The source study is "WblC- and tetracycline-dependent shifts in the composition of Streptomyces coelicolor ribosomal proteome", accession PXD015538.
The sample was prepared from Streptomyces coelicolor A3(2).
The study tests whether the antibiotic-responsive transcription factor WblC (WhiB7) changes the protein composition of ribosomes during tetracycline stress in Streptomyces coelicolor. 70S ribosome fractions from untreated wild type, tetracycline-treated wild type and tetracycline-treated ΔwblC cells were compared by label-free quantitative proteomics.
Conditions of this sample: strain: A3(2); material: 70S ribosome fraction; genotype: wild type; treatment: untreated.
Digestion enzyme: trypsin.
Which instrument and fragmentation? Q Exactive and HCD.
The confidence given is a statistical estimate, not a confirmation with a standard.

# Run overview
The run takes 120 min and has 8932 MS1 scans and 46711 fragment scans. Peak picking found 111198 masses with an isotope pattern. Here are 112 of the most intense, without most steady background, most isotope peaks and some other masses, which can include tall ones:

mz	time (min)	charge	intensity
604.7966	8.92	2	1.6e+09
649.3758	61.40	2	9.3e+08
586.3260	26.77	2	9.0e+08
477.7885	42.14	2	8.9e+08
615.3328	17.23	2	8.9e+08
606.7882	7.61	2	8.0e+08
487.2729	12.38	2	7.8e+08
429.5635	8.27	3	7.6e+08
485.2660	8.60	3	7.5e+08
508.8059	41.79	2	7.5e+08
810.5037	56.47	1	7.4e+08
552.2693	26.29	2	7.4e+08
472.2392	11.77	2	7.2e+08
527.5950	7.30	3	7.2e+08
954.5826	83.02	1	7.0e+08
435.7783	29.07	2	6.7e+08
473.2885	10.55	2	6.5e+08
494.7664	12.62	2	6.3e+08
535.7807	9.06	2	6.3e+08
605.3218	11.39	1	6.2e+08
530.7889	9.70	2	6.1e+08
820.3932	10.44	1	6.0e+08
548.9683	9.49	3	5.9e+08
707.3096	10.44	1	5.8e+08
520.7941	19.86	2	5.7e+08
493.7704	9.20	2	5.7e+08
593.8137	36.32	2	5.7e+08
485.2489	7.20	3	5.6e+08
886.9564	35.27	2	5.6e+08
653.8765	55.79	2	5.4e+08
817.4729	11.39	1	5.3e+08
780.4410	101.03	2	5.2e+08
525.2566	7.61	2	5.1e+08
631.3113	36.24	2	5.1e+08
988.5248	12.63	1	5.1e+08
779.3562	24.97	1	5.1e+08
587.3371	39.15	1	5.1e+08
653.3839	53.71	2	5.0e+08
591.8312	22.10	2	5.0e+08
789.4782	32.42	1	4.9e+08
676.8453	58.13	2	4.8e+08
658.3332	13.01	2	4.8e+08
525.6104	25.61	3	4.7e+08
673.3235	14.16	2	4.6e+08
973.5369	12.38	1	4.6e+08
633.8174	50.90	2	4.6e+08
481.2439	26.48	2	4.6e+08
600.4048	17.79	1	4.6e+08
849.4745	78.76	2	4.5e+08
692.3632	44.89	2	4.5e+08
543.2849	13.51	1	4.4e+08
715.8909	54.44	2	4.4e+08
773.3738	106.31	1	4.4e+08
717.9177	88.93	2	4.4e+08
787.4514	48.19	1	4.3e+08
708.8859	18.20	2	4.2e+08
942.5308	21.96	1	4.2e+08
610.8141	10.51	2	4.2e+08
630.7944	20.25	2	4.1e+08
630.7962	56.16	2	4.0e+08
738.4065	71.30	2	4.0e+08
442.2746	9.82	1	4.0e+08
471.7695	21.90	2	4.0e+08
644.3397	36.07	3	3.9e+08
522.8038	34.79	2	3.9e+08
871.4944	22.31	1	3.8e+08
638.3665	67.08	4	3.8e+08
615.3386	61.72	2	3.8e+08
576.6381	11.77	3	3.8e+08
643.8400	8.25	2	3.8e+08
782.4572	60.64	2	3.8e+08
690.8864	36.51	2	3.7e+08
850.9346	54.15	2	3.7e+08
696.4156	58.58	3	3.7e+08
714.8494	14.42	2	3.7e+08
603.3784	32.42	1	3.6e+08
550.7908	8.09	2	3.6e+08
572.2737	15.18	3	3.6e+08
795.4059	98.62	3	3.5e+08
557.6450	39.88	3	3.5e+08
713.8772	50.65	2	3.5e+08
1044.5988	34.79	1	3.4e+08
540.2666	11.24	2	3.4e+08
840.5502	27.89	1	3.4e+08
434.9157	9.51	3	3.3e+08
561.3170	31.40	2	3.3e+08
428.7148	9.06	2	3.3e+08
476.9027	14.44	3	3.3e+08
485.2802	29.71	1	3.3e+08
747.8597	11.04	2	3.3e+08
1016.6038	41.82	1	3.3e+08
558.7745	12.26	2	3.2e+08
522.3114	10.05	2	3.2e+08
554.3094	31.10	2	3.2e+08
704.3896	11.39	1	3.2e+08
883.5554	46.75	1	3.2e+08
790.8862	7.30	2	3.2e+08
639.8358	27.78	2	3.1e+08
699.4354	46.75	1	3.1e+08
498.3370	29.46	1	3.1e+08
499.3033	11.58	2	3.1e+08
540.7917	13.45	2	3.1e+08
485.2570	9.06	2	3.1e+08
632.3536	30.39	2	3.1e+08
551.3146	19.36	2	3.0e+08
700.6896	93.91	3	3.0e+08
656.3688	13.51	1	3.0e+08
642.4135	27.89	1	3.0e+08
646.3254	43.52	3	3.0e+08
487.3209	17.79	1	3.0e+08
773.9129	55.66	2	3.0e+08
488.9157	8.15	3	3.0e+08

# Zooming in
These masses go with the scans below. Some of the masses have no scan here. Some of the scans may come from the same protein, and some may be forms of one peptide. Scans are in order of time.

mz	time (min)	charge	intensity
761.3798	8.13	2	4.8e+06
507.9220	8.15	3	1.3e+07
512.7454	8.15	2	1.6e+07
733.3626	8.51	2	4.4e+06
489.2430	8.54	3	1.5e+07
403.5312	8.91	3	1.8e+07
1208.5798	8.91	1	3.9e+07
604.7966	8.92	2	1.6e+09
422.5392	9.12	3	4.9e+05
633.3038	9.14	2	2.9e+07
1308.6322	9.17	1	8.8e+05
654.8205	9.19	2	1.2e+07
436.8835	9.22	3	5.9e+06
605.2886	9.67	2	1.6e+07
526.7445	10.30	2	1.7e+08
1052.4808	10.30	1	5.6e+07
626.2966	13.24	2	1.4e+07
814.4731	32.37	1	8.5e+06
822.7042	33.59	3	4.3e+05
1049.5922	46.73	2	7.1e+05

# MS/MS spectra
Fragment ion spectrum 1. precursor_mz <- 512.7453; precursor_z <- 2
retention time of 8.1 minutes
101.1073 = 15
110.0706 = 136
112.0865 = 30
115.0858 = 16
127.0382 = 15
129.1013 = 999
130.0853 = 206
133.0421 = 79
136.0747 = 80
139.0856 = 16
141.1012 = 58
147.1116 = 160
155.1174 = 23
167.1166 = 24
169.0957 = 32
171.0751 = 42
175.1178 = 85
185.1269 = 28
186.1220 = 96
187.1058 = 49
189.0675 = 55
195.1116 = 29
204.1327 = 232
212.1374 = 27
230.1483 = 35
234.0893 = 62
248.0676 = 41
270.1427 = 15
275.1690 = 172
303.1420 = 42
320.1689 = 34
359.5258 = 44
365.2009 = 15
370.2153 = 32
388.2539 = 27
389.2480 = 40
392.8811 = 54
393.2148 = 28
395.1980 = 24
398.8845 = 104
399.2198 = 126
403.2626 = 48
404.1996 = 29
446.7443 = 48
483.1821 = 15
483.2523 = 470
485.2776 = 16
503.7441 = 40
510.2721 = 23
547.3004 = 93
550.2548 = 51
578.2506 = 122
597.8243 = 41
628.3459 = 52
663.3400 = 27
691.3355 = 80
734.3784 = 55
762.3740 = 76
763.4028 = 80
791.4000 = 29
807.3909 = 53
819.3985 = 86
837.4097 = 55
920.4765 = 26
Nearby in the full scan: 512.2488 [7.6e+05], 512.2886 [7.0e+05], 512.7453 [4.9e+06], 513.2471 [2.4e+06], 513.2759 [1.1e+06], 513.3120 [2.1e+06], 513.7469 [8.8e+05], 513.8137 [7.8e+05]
Fragment matches: [(147.1116, "y1"), (204.1327, "y2"), (275.1690, "y3"), (403.2626, "y4"), (763.4028, "y7"), (129.1013, "y1-H2O"), (130.0853, "y1-NH3"), (186.1220, "y2-H2O"), (187.1058, "y2-NH3"), (133.0421, "a1"), (234.0893, "a2"), (503.7441, "precursor-H2O++"), (101.1073, "immonium K")]
Peptide: C(+57.02)TSC(+57.02)IKAGK, probability 99%

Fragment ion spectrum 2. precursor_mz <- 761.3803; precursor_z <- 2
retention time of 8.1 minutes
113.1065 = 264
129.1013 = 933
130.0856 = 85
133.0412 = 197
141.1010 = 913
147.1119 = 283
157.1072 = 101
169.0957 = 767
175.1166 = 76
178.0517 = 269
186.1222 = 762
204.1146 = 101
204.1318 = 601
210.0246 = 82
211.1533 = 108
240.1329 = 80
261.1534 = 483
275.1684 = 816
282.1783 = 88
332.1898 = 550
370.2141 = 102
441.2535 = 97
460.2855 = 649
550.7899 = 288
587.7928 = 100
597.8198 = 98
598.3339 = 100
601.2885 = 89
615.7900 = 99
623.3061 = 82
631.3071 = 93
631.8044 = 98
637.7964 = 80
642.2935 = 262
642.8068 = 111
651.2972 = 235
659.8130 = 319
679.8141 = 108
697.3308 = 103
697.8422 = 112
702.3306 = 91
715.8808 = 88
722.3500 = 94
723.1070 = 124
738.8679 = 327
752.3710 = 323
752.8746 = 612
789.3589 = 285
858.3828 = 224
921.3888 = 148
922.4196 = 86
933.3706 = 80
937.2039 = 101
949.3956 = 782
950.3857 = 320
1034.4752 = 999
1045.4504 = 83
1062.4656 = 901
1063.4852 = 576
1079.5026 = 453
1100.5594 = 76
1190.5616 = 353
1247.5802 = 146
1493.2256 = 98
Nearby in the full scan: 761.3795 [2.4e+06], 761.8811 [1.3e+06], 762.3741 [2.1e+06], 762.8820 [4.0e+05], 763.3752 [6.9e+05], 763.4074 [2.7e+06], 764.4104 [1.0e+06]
Compared with scan 1, this peptide measures about 497.27 Da heavier. The two peak together, so the shorter may have broken off the longer in the ion source. The peaks in common include scan 1's y1, y2 and y3.
Fragment matches: [(147.1119, "y1"), (204.1318, "y2"), (275.1684, "y3"), (460.2855, "y4"), (370.2141, "b3"), (441.2535, "b4"), (601.2885, "b5"), (702.3306, "b6"), (789.3589, "b7"), (949.3956, "b8"), (1062.4656, "b9"), (1247.5802, "b10"), (659.8130, "b11++"), (129.1013, "y1-H2O"), (130.0856, "y1-NH3"), (186.1222, "y2-H2O"), (1063.4852, "y9-H2O"), (1045.4504, "b9-NH3"), (615.7900, "b10-NH3++"), (651.2972, "b11-NH3++"), (679.8141, "b12-NH3++"), (921.3888, "a8"), (1034.4752, "a9"), (752.3710, "precursor-H2O++"), (752.8746, "precursor-NH3++"), (133.0412, "immonium C(cam)")]
Peptide: RVNAC(+57.02)TSC(+57.02)IK(+57.02)AGK, probability 70%

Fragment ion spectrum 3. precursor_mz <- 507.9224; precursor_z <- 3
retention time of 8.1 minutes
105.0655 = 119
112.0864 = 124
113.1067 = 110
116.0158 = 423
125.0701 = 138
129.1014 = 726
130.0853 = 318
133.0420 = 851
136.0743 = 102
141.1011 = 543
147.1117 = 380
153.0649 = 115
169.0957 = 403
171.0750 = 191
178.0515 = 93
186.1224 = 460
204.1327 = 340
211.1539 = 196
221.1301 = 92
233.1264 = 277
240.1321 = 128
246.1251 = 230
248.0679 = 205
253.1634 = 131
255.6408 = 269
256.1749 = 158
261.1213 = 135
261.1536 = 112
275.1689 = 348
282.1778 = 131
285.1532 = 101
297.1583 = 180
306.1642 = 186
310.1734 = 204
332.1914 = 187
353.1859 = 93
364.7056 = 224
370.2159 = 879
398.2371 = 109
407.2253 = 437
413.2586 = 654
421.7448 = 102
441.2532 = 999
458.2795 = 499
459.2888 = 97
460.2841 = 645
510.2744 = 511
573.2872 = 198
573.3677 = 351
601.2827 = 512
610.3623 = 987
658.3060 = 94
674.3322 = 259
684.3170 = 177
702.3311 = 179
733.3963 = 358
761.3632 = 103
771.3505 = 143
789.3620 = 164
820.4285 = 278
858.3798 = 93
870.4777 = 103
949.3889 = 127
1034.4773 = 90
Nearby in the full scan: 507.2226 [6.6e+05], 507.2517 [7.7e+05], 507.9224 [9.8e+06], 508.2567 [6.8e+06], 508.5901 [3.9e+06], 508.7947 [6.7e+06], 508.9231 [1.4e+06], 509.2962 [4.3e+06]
Compared with scan 1, the neutral mass is about 497.27 Da heavier. The two peak together, so the shorter may have broken off the longer in the ion source. Recurring here: that scan's y1, y2 and y3.
Fragment matches: [(147.1117, "y1"), (204.1327, "y2"), (275.1689, "y3"), (460.2841, "y4"), (573.3677, "y5"), (733.3963, "y6"), (820.4285, "y7"), (256.1749, "b2"), (370.2159, "b3"), (441.2532, "b4"), (221.1301, "b4++"), (601.2827, "b5"), (702.3311, "b6"), (789.3620, "b7"), (949.3889, "b8"), (129.1014, "y1-H2O"), (130.0853, "y1-NH3"), (186.1224, "y2-H2O"), (684.3170, "b6-H2O"), (771.3505, "b7-H2O"), (413.2586, "a4"), (573.2872, "a5"), (674.3322, "a6"), (761.3632, "a7"), (285.1532, "int. VNA"), (112.0864, "immonium R-NH3"), (133.0420, "immonium C(cam)")]
Peptide: RVNAC(+57.02)TSC(+57.02)IK(+57.02)AGK, probability 75%

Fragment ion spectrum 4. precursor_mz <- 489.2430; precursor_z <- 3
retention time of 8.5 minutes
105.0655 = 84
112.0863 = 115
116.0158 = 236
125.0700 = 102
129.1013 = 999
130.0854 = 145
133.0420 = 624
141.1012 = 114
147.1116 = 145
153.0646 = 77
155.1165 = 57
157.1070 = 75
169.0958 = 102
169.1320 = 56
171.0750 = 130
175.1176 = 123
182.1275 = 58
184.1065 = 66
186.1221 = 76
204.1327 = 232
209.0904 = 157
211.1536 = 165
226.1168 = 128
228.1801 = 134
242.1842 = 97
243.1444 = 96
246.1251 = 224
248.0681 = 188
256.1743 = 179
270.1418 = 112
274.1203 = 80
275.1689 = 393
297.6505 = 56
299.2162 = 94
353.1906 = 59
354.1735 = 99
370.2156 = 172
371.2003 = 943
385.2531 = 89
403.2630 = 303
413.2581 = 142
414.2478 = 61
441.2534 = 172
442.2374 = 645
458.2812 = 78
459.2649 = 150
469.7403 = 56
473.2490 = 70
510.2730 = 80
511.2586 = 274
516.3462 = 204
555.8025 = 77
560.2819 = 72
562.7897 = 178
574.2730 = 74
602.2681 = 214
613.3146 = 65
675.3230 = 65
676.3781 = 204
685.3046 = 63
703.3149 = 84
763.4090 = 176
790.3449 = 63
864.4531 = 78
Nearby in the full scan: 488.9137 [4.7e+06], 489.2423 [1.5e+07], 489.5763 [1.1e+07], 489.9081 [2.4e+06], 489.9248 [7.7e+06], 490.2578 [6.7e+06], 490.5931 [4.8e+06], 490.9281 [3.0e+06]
Compared with scan 1, this peptide measures about 441.23 Da heavier. Shared peaks include that scan's y1, y2, y3, y4 and y7.
Fragment matches: [(147.1116, "y1"), (204.1327, "y2"), (275.1689, "y3"), (403.2630, "y4"), (516.3462, "y5"), (676.3781, "y6"), (763.4090, "y7"), (864.4531, "y8"), (256.1743, "b2"), (371.2003, "b3"), (442.2374, "b4"), (602.2681, "b5"), (703.3149, "b6"), (790.3449, "b7"), (129.1013, "y1-H2O"), (130.0854, "y1-NH3"), (186.1221, "y2-H2O"), (385.2531, "y4-H2O"), (353.1906, "b3-H2O"), (354.1735, "b3-NH3"), (685.3046, "b6-H2O"), (228.1801, "a2"), (574.2730, "a5"), (675.3230, "a6"), (242.1842, "int. IK"), (246.1251, "int. C(+57.02)I-CO"), (248.0681, "int. SC(+57.02)"), (274.1203, "int. C(+57.02)I"), (473.2490, "int. C(+57.02)IKA"), (112.0863, "immonium R-NH3"), (133.0420, "immonium C(cam)")]
Peptide: RVN(+0.98)AC(+57.02)TSC(+57.02)IKAGK, probability 98%

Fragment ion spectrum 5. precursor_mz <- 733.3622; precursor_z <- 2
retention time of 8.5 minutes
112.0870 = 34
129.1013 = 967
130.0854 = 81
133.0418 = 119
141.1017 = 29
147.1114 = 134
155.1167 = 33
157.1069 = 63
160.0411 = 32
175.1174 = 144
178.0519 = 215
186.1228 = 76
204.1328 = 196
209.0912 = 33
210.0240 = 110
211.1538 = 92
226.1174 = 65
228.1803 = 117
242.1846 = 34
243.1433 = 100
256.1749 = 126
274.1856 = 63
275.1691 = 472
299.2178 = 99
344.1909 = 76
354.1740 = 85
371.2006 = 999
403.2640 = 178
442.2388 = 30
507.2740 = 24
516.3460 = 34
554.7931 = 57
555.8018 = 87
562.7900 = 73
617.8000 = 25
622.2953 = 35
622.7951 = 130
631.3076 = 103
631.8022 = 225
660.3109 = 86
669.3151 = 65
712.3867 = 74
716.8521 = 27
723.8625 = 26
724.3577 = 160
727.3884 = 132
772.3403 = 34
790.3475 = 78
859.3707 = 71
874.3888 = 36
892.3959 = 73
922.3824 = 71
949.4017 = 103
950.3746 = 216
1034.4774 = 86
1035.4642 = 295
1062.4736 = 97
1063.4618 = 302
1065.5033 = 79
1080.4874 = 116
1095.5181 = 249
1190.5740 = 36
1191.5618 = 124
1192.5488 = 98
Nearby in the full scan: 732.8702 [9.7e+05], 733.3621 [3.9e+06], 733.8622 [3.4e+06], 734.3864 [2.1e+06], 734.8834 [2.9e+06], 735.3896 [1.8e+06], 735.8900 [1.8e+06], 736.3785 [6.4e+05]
Same neutral mass as scan 4, at another charge and at about the same time. Shared peaks include scan 4's b3, b4, b7, y1, y2, y3, y4 and y5.
Fragment matches: [(147.1114, "y1"), (204.1328, "y2"), (275.1691, "y3"), (403.2640, "y4"), (516.3460, "y5"), (1095.5181, "y10"), (256.1749, "b2"), (371.2006, "b3"), (442.2388, "b4"), (790.3475, "b7"), (950.3746, "b8"), (1063.4618, "b9"), (1191.5618, "b10"), (631.8022, "b11++"), (660.3109, "b12++"), (129.1013, "y1-H2O"), (130.0854, "y1-NH3"), (186.1228, "y2-H2O"), (1192.5488, "y11-H2O"), (354.1740, "b3-NH3"), (772.3403, "b7-H2O"), (622.7951, "b11-H2O++"), (228.1803, "a2"), (922.3824, "a8"), (1035.4642, "a9"), (724.3577, "precursor-H2O++"), (242.1846, "int. IK"), (112.0870, "immonium R-NH3"), (133.0418, "immonium C(cam)")]
Peptide: RVN(+0.98)AC(+57.02)TSC(+57.02)IKAGK, probability 99%

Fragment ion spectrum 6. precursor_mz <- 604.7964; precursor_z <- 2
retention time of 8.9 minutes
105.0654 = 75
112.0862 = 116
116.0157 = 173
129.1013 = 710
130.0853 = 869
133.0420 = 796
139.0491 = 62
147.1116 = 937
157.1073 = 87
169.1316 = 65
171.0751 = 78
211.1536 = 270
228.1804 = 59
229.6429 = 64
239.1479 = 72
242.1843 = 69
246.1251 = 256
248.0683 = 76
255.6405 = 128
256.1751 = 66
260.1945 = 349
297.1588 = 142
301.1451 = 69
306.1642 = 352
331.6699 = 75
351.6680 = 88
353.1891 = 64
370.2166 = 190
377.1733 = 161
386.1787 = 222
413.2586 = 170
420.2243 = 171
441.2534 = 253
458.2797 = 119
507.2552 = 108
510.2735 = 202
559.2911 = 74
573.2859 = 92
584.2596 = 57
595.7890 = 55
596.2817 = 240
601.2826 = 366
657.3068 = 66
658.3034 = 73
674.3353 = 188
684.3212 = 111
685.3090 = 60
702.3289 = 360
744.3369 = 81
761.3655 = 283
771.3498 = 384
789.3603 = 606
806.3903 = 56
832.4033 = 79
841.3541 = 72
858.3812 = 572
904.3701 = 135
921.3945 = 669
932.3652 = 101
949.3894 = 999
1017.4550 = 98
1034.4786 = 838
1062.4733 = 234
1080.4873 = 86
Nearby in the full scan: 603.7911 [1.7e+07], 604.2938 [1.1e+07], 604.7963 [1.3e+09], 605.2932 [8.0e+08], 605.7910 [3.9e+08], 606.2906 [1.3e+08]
Fragment matches: [(147.1116, "y1"), (260.1945, "y2"), (420.2243, "y3"), (507.2552, "y4"), (256.1751, "b2"), (370.2166, "b3"), (441.2534, "b4"), (601.2826, "b5"), (301.1451, "b5++"), (702.3289, "b6"), (351.6680, "b6++"), (789.3603, "b7"), (949.3894, "b8"), (1062.4733, "b9"), (129.1013, "y1-H2O"), (130.0853, "y1-NH3"), (242.1843, "y2-H2O"), (239.1479, "b2-NH3"), (353.1891, "b3-NH3"), (584.2596, "b5-NH3"), (684.3212, "b6-H2O"), (685.3090, "b6-NH3"), (771.3498, "b7-H2O"), (386.1787, "b7-H2O++"), (932.3652, "b8-NH3"), (228.1804, "a2"), (413.2586, "a4"), (573.2859, "a5"), (674.3353, "a6"), (761.3655, "a7"), (921.3945, "a8"), (1034.4786, "a9"), (595.7890, "precursor-H2O++"), (596.2817, "precursor-NH3++"), (248.0683, "int. SC(+57.02)"), (112.0862, "immonium R-NH3"), (133.0420, "immonium C(cam)")]
Peptide: RVNAC(+57.02)TSC(+57.02)IK, probability 99%

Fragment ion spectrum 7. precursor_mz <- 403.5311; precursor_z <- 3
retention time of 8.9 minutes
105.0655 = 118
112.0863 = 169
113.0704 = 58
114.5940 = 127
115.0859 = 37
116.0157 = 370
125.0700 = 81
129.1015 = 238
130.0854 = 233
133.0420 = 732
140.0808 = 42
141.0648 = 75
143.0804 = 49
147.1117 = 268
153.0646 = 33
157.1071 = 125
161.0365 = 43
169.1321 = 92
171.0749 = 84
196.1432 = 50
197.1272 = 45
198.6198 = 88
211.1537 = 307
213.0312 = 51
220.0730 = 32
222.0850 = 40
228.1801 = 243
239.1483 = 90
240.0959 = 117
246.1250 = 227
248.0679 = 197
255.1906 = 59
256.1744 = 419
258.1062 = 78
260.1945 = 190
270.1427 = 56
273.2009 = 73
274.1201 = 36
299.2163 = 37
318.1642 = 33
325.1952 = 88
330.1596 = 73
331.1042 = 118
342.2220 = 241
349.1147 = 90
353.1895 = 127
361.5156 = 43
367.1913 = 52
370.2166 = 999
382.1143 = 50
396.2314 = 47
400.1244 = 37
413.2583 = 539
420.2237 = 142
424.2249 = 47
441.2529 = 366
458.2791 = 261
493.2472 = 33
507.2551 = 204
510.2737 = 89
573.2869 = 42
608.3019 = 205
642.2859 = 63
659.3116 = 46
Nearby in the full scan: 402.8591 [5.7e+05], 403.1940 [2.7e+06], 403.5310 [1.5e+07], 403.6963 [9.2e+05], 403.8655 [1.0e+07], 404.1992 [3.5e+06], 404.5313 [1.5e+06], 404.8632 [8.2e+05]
Same neutral mass as scan 6, at another charge and at about the same time. Shared peaks include scan 6's b2, b3, b4, y1, y2, y3 and y4.
Fragment matches: [(147.1117, "y1"), (260.1945, "y2"), (420.2237, "y3"), (507.2551, "y4"), (608.3019, "y5"), (256.1744, "b2"), (370.2166, "b3"), (441.2529, "b4"), (129.1015, "y1-H2O"), (130.0854, "y1-NH3"), (239.1483, "b2-NH3"), (353.1895, "b3-NH3"), (424.2249, "b4-NH3"), (228.1801, "a2"), (342.2220, "a3"), (413.2583, "a4"), (331.1042, "int. C(+57.02)TS-H2O"), (349.1147, "int. C(+57.02)TS"), (112.0863, "immonium R-NH3"), (133.0420, "immonium C(cam)")]
Peptide: RVNAC(+57.02)TSC(+57.02)IK, probability 99%

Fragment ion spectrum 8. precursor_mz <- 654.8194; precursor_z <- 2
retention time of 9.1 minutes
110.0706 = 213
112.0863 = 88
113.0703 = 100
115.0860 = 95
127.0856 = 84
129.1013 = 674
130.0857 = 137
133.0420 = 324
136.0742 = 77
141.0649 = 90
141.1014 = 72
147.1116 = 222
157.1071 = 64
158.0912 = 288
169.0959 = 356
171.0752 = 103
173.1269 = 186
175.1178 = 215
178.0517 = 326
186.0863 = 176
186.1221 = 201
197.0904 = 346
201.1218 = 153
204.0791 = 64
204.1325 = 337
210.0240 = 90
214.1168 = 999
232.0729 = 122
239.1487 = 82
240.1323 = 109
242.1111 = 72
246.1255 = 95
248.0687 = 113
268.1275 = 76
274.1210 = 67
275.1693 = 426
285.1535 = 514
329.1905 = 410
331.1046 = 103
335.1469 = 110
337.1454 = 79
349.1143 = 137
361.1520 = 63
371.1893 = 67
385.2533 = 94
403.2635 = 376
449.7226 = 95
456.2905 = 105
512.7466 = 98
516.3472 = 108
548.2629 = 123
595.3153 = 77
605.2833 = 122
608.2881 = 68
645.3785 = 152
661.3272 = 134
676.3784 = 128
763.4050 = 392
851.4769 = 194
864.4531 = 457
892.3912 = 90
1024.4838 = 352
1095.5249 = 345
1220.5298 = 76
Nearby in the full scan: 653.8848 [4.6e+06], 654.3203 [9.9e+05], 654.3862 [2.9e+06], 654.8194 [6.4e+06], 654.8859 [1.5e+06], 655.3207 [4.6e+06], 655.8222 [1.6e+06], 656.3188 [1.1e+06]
Relative to scan 1, the neutral mass is about 284.15 Da heavier. Shared peaks include that scan's y1, y2, y3, y4 and y7.
Fragment matches: [(147.1116, "y1"), (204.1325, "y2"), (275.1693, "y3"), (403.2635, "y4"), (516.3472, "y5"), (676.3784, "y6"), (763.4050, "y7"), (864.4531, "y8"), (1024.4838, "y9"), (512.7466, "y9++"), (1095.5249, "y10"), (548.2629, "y10++"), (605.2833, "y11++"), (214.1168, "b2"), (285.1535, "b3"), (129.1013, "y1-H2O"), (130.0857, "y1-NH3"), (385.2533, "y4-H2O"), (197.0904, "b2-NH3"), (268.1275, "b3-NH3"), (186.1221, "a2"), (158.0912, "int. NA-CO"), (186.0863, "int. NA"), (204.0791, "int. AC(+57.02)-CO"), (232.0729, "int. AC(+57.02)"), (246.1255, "int. C(+57.02)I-CO"), (248.0687, "int. SC(+57.02)"), (274.1210, "int. C(+57.02)I"), (331.1046, "int. C(+57.02)TS-H2O"), (349.1143, "int. C(+57.02)TS"), (361.1520, "int. SC(+57.02)I"), (133.0420, "immonium C(cam)")]
Peptide: VNAC(+57.02)TSC(+57.02)IKAGK, probability 99%

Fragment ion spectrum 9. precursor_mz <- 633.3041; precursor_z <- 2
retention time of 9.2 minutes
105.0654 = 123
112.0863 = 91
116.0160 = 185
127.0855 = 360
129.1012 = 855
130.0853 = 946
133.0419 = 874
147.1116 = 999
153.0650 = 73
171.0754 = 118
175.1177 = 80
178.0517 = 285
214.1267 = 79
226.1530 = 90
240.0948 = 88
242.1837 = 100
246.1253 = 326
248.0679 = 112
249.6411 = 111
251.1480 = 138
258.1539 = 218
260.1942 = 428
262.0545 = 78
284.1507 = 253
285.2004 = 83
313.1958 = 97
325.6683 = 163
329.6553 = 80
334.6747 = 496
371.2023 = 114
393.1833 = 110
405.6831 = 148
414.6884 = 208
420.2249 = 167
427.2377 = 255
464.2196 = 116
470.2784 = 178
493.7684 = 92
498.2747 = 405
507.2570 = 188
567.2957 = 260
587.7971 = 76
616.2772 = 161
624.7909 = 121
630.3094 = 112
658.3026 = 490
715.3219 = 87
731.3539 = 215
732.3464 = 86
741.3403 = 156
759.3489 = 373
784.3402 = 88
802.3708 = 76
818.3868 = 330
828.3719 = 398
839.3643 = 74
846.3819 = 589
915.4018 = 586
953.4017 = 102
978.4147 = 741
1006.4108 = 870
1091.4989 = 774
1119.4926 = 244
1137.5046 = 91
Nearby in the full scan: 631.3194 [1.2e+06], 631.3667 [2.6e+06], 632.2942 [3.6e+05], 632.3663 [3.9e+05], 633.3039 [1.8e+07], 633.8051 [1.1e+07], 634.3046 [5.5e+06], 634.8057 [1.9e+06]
Compared with scan 6, the neutral mass is about 57.02 Da heavier. Recurring here: scan 6's y1, y2, y3 and y4. Shifted by that mass, divided by the ion's charge: that scan's b2 to 313.1958, b3 to 427.2377, b4 to 498.2747, b5 to 658.3026, b5++ to 329.6553.
Fragment matches: [(147.1116, "y1"), (260.1942, "y2"), (420.2249, "y3"), (507.2570, "y4"), (839.3643, "y7"), (953.4017, "y8"), (214.1267, "b1"), (313.1958, "b2"), (427.2377, "b3"), (498.2747, "b4"), (658.3026, "b5"), (329.6553, "b5++"), (759.3489, "b6"), (846.3819, "b7"), (1006.4108, "b8"), (1119.4926, "b9"), (129.1012, "y1-H2O"), (130.0853, "y1-NH3"), (242.1837, "y2-H2O"), (741.3403, "b6-H2O"), (828.3719, "b7-H2O"), (414.6884, "b7-H2O++"), (285.2004, "a2"), (470.2784, "a4"), (630.3094, "a5"), (731.3539, "a6"), (818.3868, "a7"), (978.4147, "a8"), (1091.4989, "a9"), (624.7909, "precursor-NH3++"), (248.0679, "int. SC(+57.02)"), (112.0863, "immonium R-NH3"), (133.0419, "immonium C(cam)")]
Peptide: (+57.02)-RVNAC(+57.02)TSC(+57.02)IK, probability 85%

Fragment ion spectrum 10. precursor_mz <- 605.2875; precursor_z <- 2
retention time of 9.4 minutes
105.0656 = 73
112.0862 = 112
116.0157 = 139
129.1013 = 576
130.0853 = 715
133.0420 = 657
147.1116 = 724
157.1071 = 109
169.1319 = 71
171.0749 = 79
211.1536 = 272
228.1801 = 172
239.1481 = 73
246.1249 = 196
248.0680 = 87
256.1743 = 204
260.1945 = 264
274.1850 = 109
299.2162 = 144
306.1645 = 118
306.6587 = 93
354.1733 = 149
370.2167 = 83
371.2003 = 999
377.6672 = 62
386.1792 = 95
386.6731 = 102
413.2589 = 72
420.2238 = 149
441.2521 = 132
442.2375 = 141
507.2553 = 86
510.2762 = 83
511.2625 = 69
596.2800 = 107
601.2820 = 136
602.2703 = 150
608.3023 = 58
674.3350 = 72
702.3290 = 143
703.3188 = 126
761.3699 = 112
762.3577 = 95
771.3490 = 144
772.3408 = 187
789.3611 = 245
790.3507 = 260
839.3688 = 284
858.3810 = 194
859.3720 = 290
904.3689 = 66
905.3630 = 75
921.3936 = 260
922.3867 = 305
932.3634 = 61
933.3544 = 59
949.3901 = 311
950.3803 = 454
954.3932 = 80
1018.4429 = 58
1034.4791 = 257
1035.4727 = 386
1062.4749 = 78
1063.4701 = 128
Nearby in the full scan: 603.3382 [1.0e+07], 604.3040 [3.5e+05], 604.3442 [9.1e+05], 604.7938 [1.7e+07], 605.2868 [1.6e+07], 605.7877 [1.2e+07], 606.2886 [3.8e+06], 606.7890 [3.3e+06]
Against scan 6, this peptide measures about 0.98 Da heavier. The peaks in common include that scan's b2, y1, y2, y3 and y4. Shifted by that mass: scan 6's b3 to 371.2003, b4 to 442.2375, b5 to 602.2703, b6 to 703.3188, b7 to 790.3507.
Fragment matches: [(147.1116, "y1"), (260.1945, "y2"), (420.2238, "y3"), (507.2553, "y4"), (608.3023, "y5"), (839.3688, "y7"), (954.3932, "y8"), (256.1743, "b2"), (371.2003, "b3"), (442.2375, "b4"), (602.2703, "b5"), (703.3188, "b6"), (790.3507, "b7"), (950.3803, "b8"), (129.1013, "y1-H2O"), (130.0853, "y1-NH3"), (239.1481, "b2-NH3"), (354.1733, "b3-NH3"), (772.3408, "b7-H2O"), (386.6731, "b7-H2O++"), (932.3634, "b8-H2O"), (933.3544, "b8-NH3"), (228.1801, "a2"), (596.2800, "precursor-H2O++"), (248.0680, "int. SC(+57.02)"), (112.0862, "immonium R-NH3"), (133.0420, "immonium C(cam)")]
Peptide: RVN(+0.98)AC(+57.02)TSC(+57.02)IK, probability 90%

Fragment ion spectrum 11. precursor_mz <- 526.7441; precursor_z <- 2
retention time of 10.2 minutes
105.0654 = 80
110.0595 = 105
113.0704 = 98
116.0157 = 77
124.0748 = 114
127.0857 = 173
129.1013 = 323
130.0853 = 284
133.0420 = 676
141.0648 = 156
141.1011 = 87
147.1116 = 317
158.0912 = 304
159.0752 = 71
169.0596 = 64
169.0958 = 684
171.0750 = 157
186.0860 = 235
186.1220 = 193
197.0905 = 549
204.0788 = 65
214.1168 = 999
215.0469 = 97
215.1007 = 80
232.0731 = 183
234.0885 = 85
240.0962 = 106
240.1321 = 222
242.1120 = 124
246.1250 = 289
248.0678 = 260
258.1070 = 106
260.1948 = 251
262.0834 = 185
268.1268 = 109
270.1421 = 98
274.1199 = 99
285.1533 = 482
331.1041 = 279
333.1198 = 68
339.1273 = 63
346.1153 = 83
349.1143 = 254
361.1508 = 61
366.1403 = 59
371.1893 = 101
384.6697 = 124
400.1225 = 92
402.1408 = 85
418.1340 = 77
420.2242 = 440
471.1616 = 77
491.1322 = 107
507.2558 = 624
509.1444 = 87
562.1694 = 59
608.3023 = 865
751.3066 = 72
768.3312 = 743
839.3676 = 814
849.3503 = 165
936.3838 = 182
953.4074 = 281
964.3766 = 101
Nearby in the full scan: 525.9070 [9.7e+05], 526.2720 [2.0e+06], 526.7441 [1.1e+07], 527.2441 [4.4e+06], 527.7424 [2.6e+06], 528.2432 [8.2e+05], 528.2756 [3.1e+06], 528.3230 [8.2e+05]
Relative to scan 7, the neutral mass is about 156.10 Da lighter. Recurring here: that scan's y1, y2, y3, y4 and y5. Shifted by that mass: scan 7's b3 to 214.1168 (b2 here), b4 to 285.1533 (b3 here).
Fragment matches: [(147.1116, "y1"), (260.1948, "y2"), (420.2242, "y3"), (507.2558, "y4"), (608.3023, "y5"), (768.3312, "y6"), (384.6697, "y6++"), (839.3676, "y7"), (953.4074, "y8"), (214.1168, "b2"), (285.1533, "b3"), (129.1013, "y1-H2O"), (130.0853, "y1-NH3"), (751.3066, "y6-NH3"), (936.3838, "y8-NH3"), (197.0905, "b2-NH3"), (268.1268, "b3-NH3"), (186.1220, "a2"), (158.0912, "int. NA-CO"), (186.0860, "int. NA"), (204.0788, "int. AC(+57.02)-CO"), (232.0731, "int. AC(+57.02)"), (234.0885, "int. C(+57.02)T-CO"), (246.1250, "int. C(+57.02)I-CO"), (248.0678, "int. SC(+57.02)"), (262.0834, "int. C(+57.02)T"), (274.1199, "int. C(+57.02)I"), (331.1041, "int. C(+57.02)TS-H2O"), (333.1198, "int. AC(+57.02)T"), (346.1153, "int. NAC(+57.02)"), (349.1143, "int. C(+57.02)TS"), (361.1508, "int. SC(+57.02)I"), (509.1444, "int. C(+57.02)TSC(+57.02)"), (133.0420, "immonium C(cam)")]
Peptide: VNAC(+57.02)TSC(+57.02)IK, probability 99%

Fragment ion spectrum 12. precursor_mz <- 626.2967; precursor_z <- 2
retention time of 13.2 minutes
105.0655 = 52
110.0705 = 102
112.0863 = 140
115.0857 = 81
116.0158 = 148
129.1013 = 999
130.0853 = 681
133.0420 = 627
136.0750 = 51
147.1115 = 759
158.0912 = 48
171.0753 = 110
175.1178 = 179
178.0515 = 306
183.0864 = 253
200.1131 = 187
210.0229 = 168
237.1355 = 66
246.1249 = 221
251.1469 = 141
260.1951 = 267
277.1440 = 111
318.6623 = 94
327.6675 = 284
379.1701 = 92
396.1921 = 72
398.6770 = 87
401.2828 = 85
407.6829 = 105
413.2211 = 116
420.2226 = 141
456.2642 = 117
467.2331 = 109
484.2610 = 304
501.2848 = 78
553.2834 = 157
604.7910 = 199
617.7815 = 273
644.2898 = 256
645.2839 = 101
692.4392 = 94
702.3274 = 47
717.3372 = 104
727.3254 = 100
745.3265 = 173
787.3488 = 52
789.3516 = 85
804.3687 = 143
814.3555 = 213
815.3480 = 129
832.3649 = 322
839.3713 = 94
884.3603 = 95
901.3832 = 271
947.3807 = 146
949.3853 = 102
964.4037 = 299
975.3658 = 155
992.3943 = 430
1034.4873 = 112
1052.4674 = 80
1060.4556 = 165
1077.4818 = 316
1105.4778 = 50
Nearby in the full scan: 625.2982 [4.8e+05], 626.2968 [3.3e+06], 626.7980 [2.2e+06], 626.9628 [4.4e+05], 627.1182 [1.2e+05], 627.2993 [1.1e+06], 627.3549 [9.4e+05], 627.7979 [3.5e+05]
Relative to scan 9, the neutral mass is about 14.01 Da lighter. Recurring here: that scan's y1, y2, y3 and y7. Moved by the same mass: that scan's b1 to 200.1131, b3 to 413.2211, b4 to 484.2610, b5 to 644.2898, b6 to 745.3265.
Fragment matches: [(147.1115, "y1"), (260.1951, "y2"), (420.2226, "y3"), (839.3713, "y7"), (1052.4674, "y9"), (200.1131, "b1"), (413.2211, "b3"), (484.2610, "b4"), (644.2898, "b5"), (745.3265, "b6"), (832.3649, "b7"), (992.3943, "b8"), (1105.4778, "b9"), (129.1013, "y1-H2O"), (130.0853, "y1-NH3"), (396.1921, "b3-NH3"), (467.2331, "b4-NH3"), (727.3254, "b6-H2O"), (814.3555, "b7-H2O"), (815.3480, "b7-NH3"), (407.6829, "b7-H2O++"), (975.3658, "b8-NH3"), (456.2642, "a4"), (717.3372, "a6"), (804.3687, "a7"), (964.4037, "a8"), (1077.4818, "a9"), (617.7815, "precursor-NH3++"), (112.0863, "immonium R-NH3"), (133.0420, "immonium C(cam)")]
Peptide: (+43.01)-RVNAC(+57.02)TSC(+57.02)IK, probability 90%

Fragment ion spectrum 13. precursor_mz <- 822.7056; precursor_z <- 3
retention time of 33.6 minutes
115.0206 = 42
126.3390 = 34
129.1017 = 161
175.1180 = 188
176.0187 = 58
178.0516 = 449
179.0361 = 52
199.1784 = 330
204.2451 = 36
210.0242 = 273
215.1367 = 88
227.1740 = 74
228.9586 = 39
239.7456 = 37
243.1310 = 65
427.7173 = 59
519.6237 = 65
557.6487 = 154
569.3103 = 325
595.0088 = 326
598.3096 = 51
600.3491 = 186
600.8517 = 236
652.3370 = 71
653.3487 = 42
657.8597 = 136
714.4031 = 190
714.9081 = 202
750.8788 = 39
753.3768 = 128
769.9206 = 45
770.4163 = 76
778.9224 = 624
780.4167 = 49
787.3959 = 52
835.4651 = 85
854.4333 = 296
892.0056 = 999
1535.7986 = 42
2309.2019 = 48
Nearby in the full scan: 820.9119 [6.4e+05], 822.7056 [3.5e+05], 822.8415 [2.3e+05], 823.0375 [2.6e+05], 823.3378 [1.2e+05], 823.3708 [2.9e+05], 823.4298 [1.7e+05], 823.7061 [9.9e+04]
Fragment matches: nothing assigned
Peptide: unknown

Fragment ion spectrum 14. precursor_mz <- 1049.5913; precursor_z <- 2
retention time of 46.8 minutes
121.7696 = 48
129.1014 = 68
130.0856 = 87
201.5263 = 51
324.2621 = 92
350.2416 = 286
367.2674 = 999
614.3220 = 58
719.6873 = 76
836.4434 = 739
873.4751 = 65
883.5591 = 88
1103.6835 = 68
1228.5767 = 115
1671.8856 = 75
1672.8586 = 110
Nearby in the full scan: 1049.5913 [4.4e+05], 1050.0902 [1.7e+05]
Fragment matches: nothing assigned
Peptide: unidentified

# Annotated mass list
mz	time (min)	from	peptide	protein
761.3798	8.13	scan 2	RVNAC(+57.02)TSC(+57.02)IK(+57.02)AGK (uncertain)	rpmB1, if the peptide is right
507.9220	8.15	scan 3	RVNAC(+57.02)TSC(+57.02)IK(+57.02)AGK (uncertain)	rpmB1, if the peptide is right
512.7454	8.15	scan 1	C(+57.02)TSC(+57.02)IKAGK	rpmB1
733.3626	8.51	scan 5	RVN(+0.98)AC(+57.02)TSC(+57.02)IKAGK	rpmB1
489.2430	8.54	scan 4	RVN(+0.98)AC(+57.02)TSC(+57.02)IKAGK	rpmB1
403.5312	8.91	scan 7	RVNAC(+57.02)TSC(+57.02)IK	rpmB1
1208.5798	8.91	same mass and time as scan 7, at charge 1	RVNAC(+57.02)TSC(+57.02)IK	rpmB1
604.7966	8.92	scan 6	RVNAC(+57.02)TSC(+57.02)IK	rpmB1
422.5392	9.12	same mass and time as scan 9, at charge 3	(+57.02)-RVNAC(+57.02)TSC(+57.02)IK	rpmB1
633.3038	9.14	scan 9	(+57.02)-RVNAC(+57.02)TSC(+57.02)IK	rpmB1
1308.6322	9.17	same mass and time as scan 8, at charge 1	VNAC(+57.02)TSC(+57.02)IKAGK	rpmB1
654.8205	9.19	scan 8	VNAC(+57.02)TSC(+57.02)IKAGK	rpmB1
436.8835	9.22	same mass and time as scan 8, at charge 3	VNAC(+57.02)TSC(+57.02)IKAGK	rpmB1
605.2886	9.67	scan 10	RVN(+0.98)AC(+57.02)TSC(+57.02)IK	rpmB1
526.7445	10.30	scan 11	VNAC(+57.02)TSC(+57.02)IK	rpmB1
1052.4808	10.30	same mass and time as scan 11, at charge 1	VNAC(+57.02)TSC(+57.02)IK	rpmB1
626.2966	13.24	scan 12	(+43.01)-RVNAC(+57.02)TSC(+57.02)IK	rpmB1
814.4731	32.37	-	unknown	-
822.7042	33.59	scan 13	unknown	-
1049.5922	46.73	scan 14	unknown	-

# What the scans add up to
- Scans 1, 4, 5, 6, 7, 8, 9, 10, 11 and 12: 5 peptides of Large ribosomal subunit protein bL28A (rpmB1, Q9ZBR5). These scans cover residues 46-58 of its 61 residues. Scans 2 and 3 may belong here too.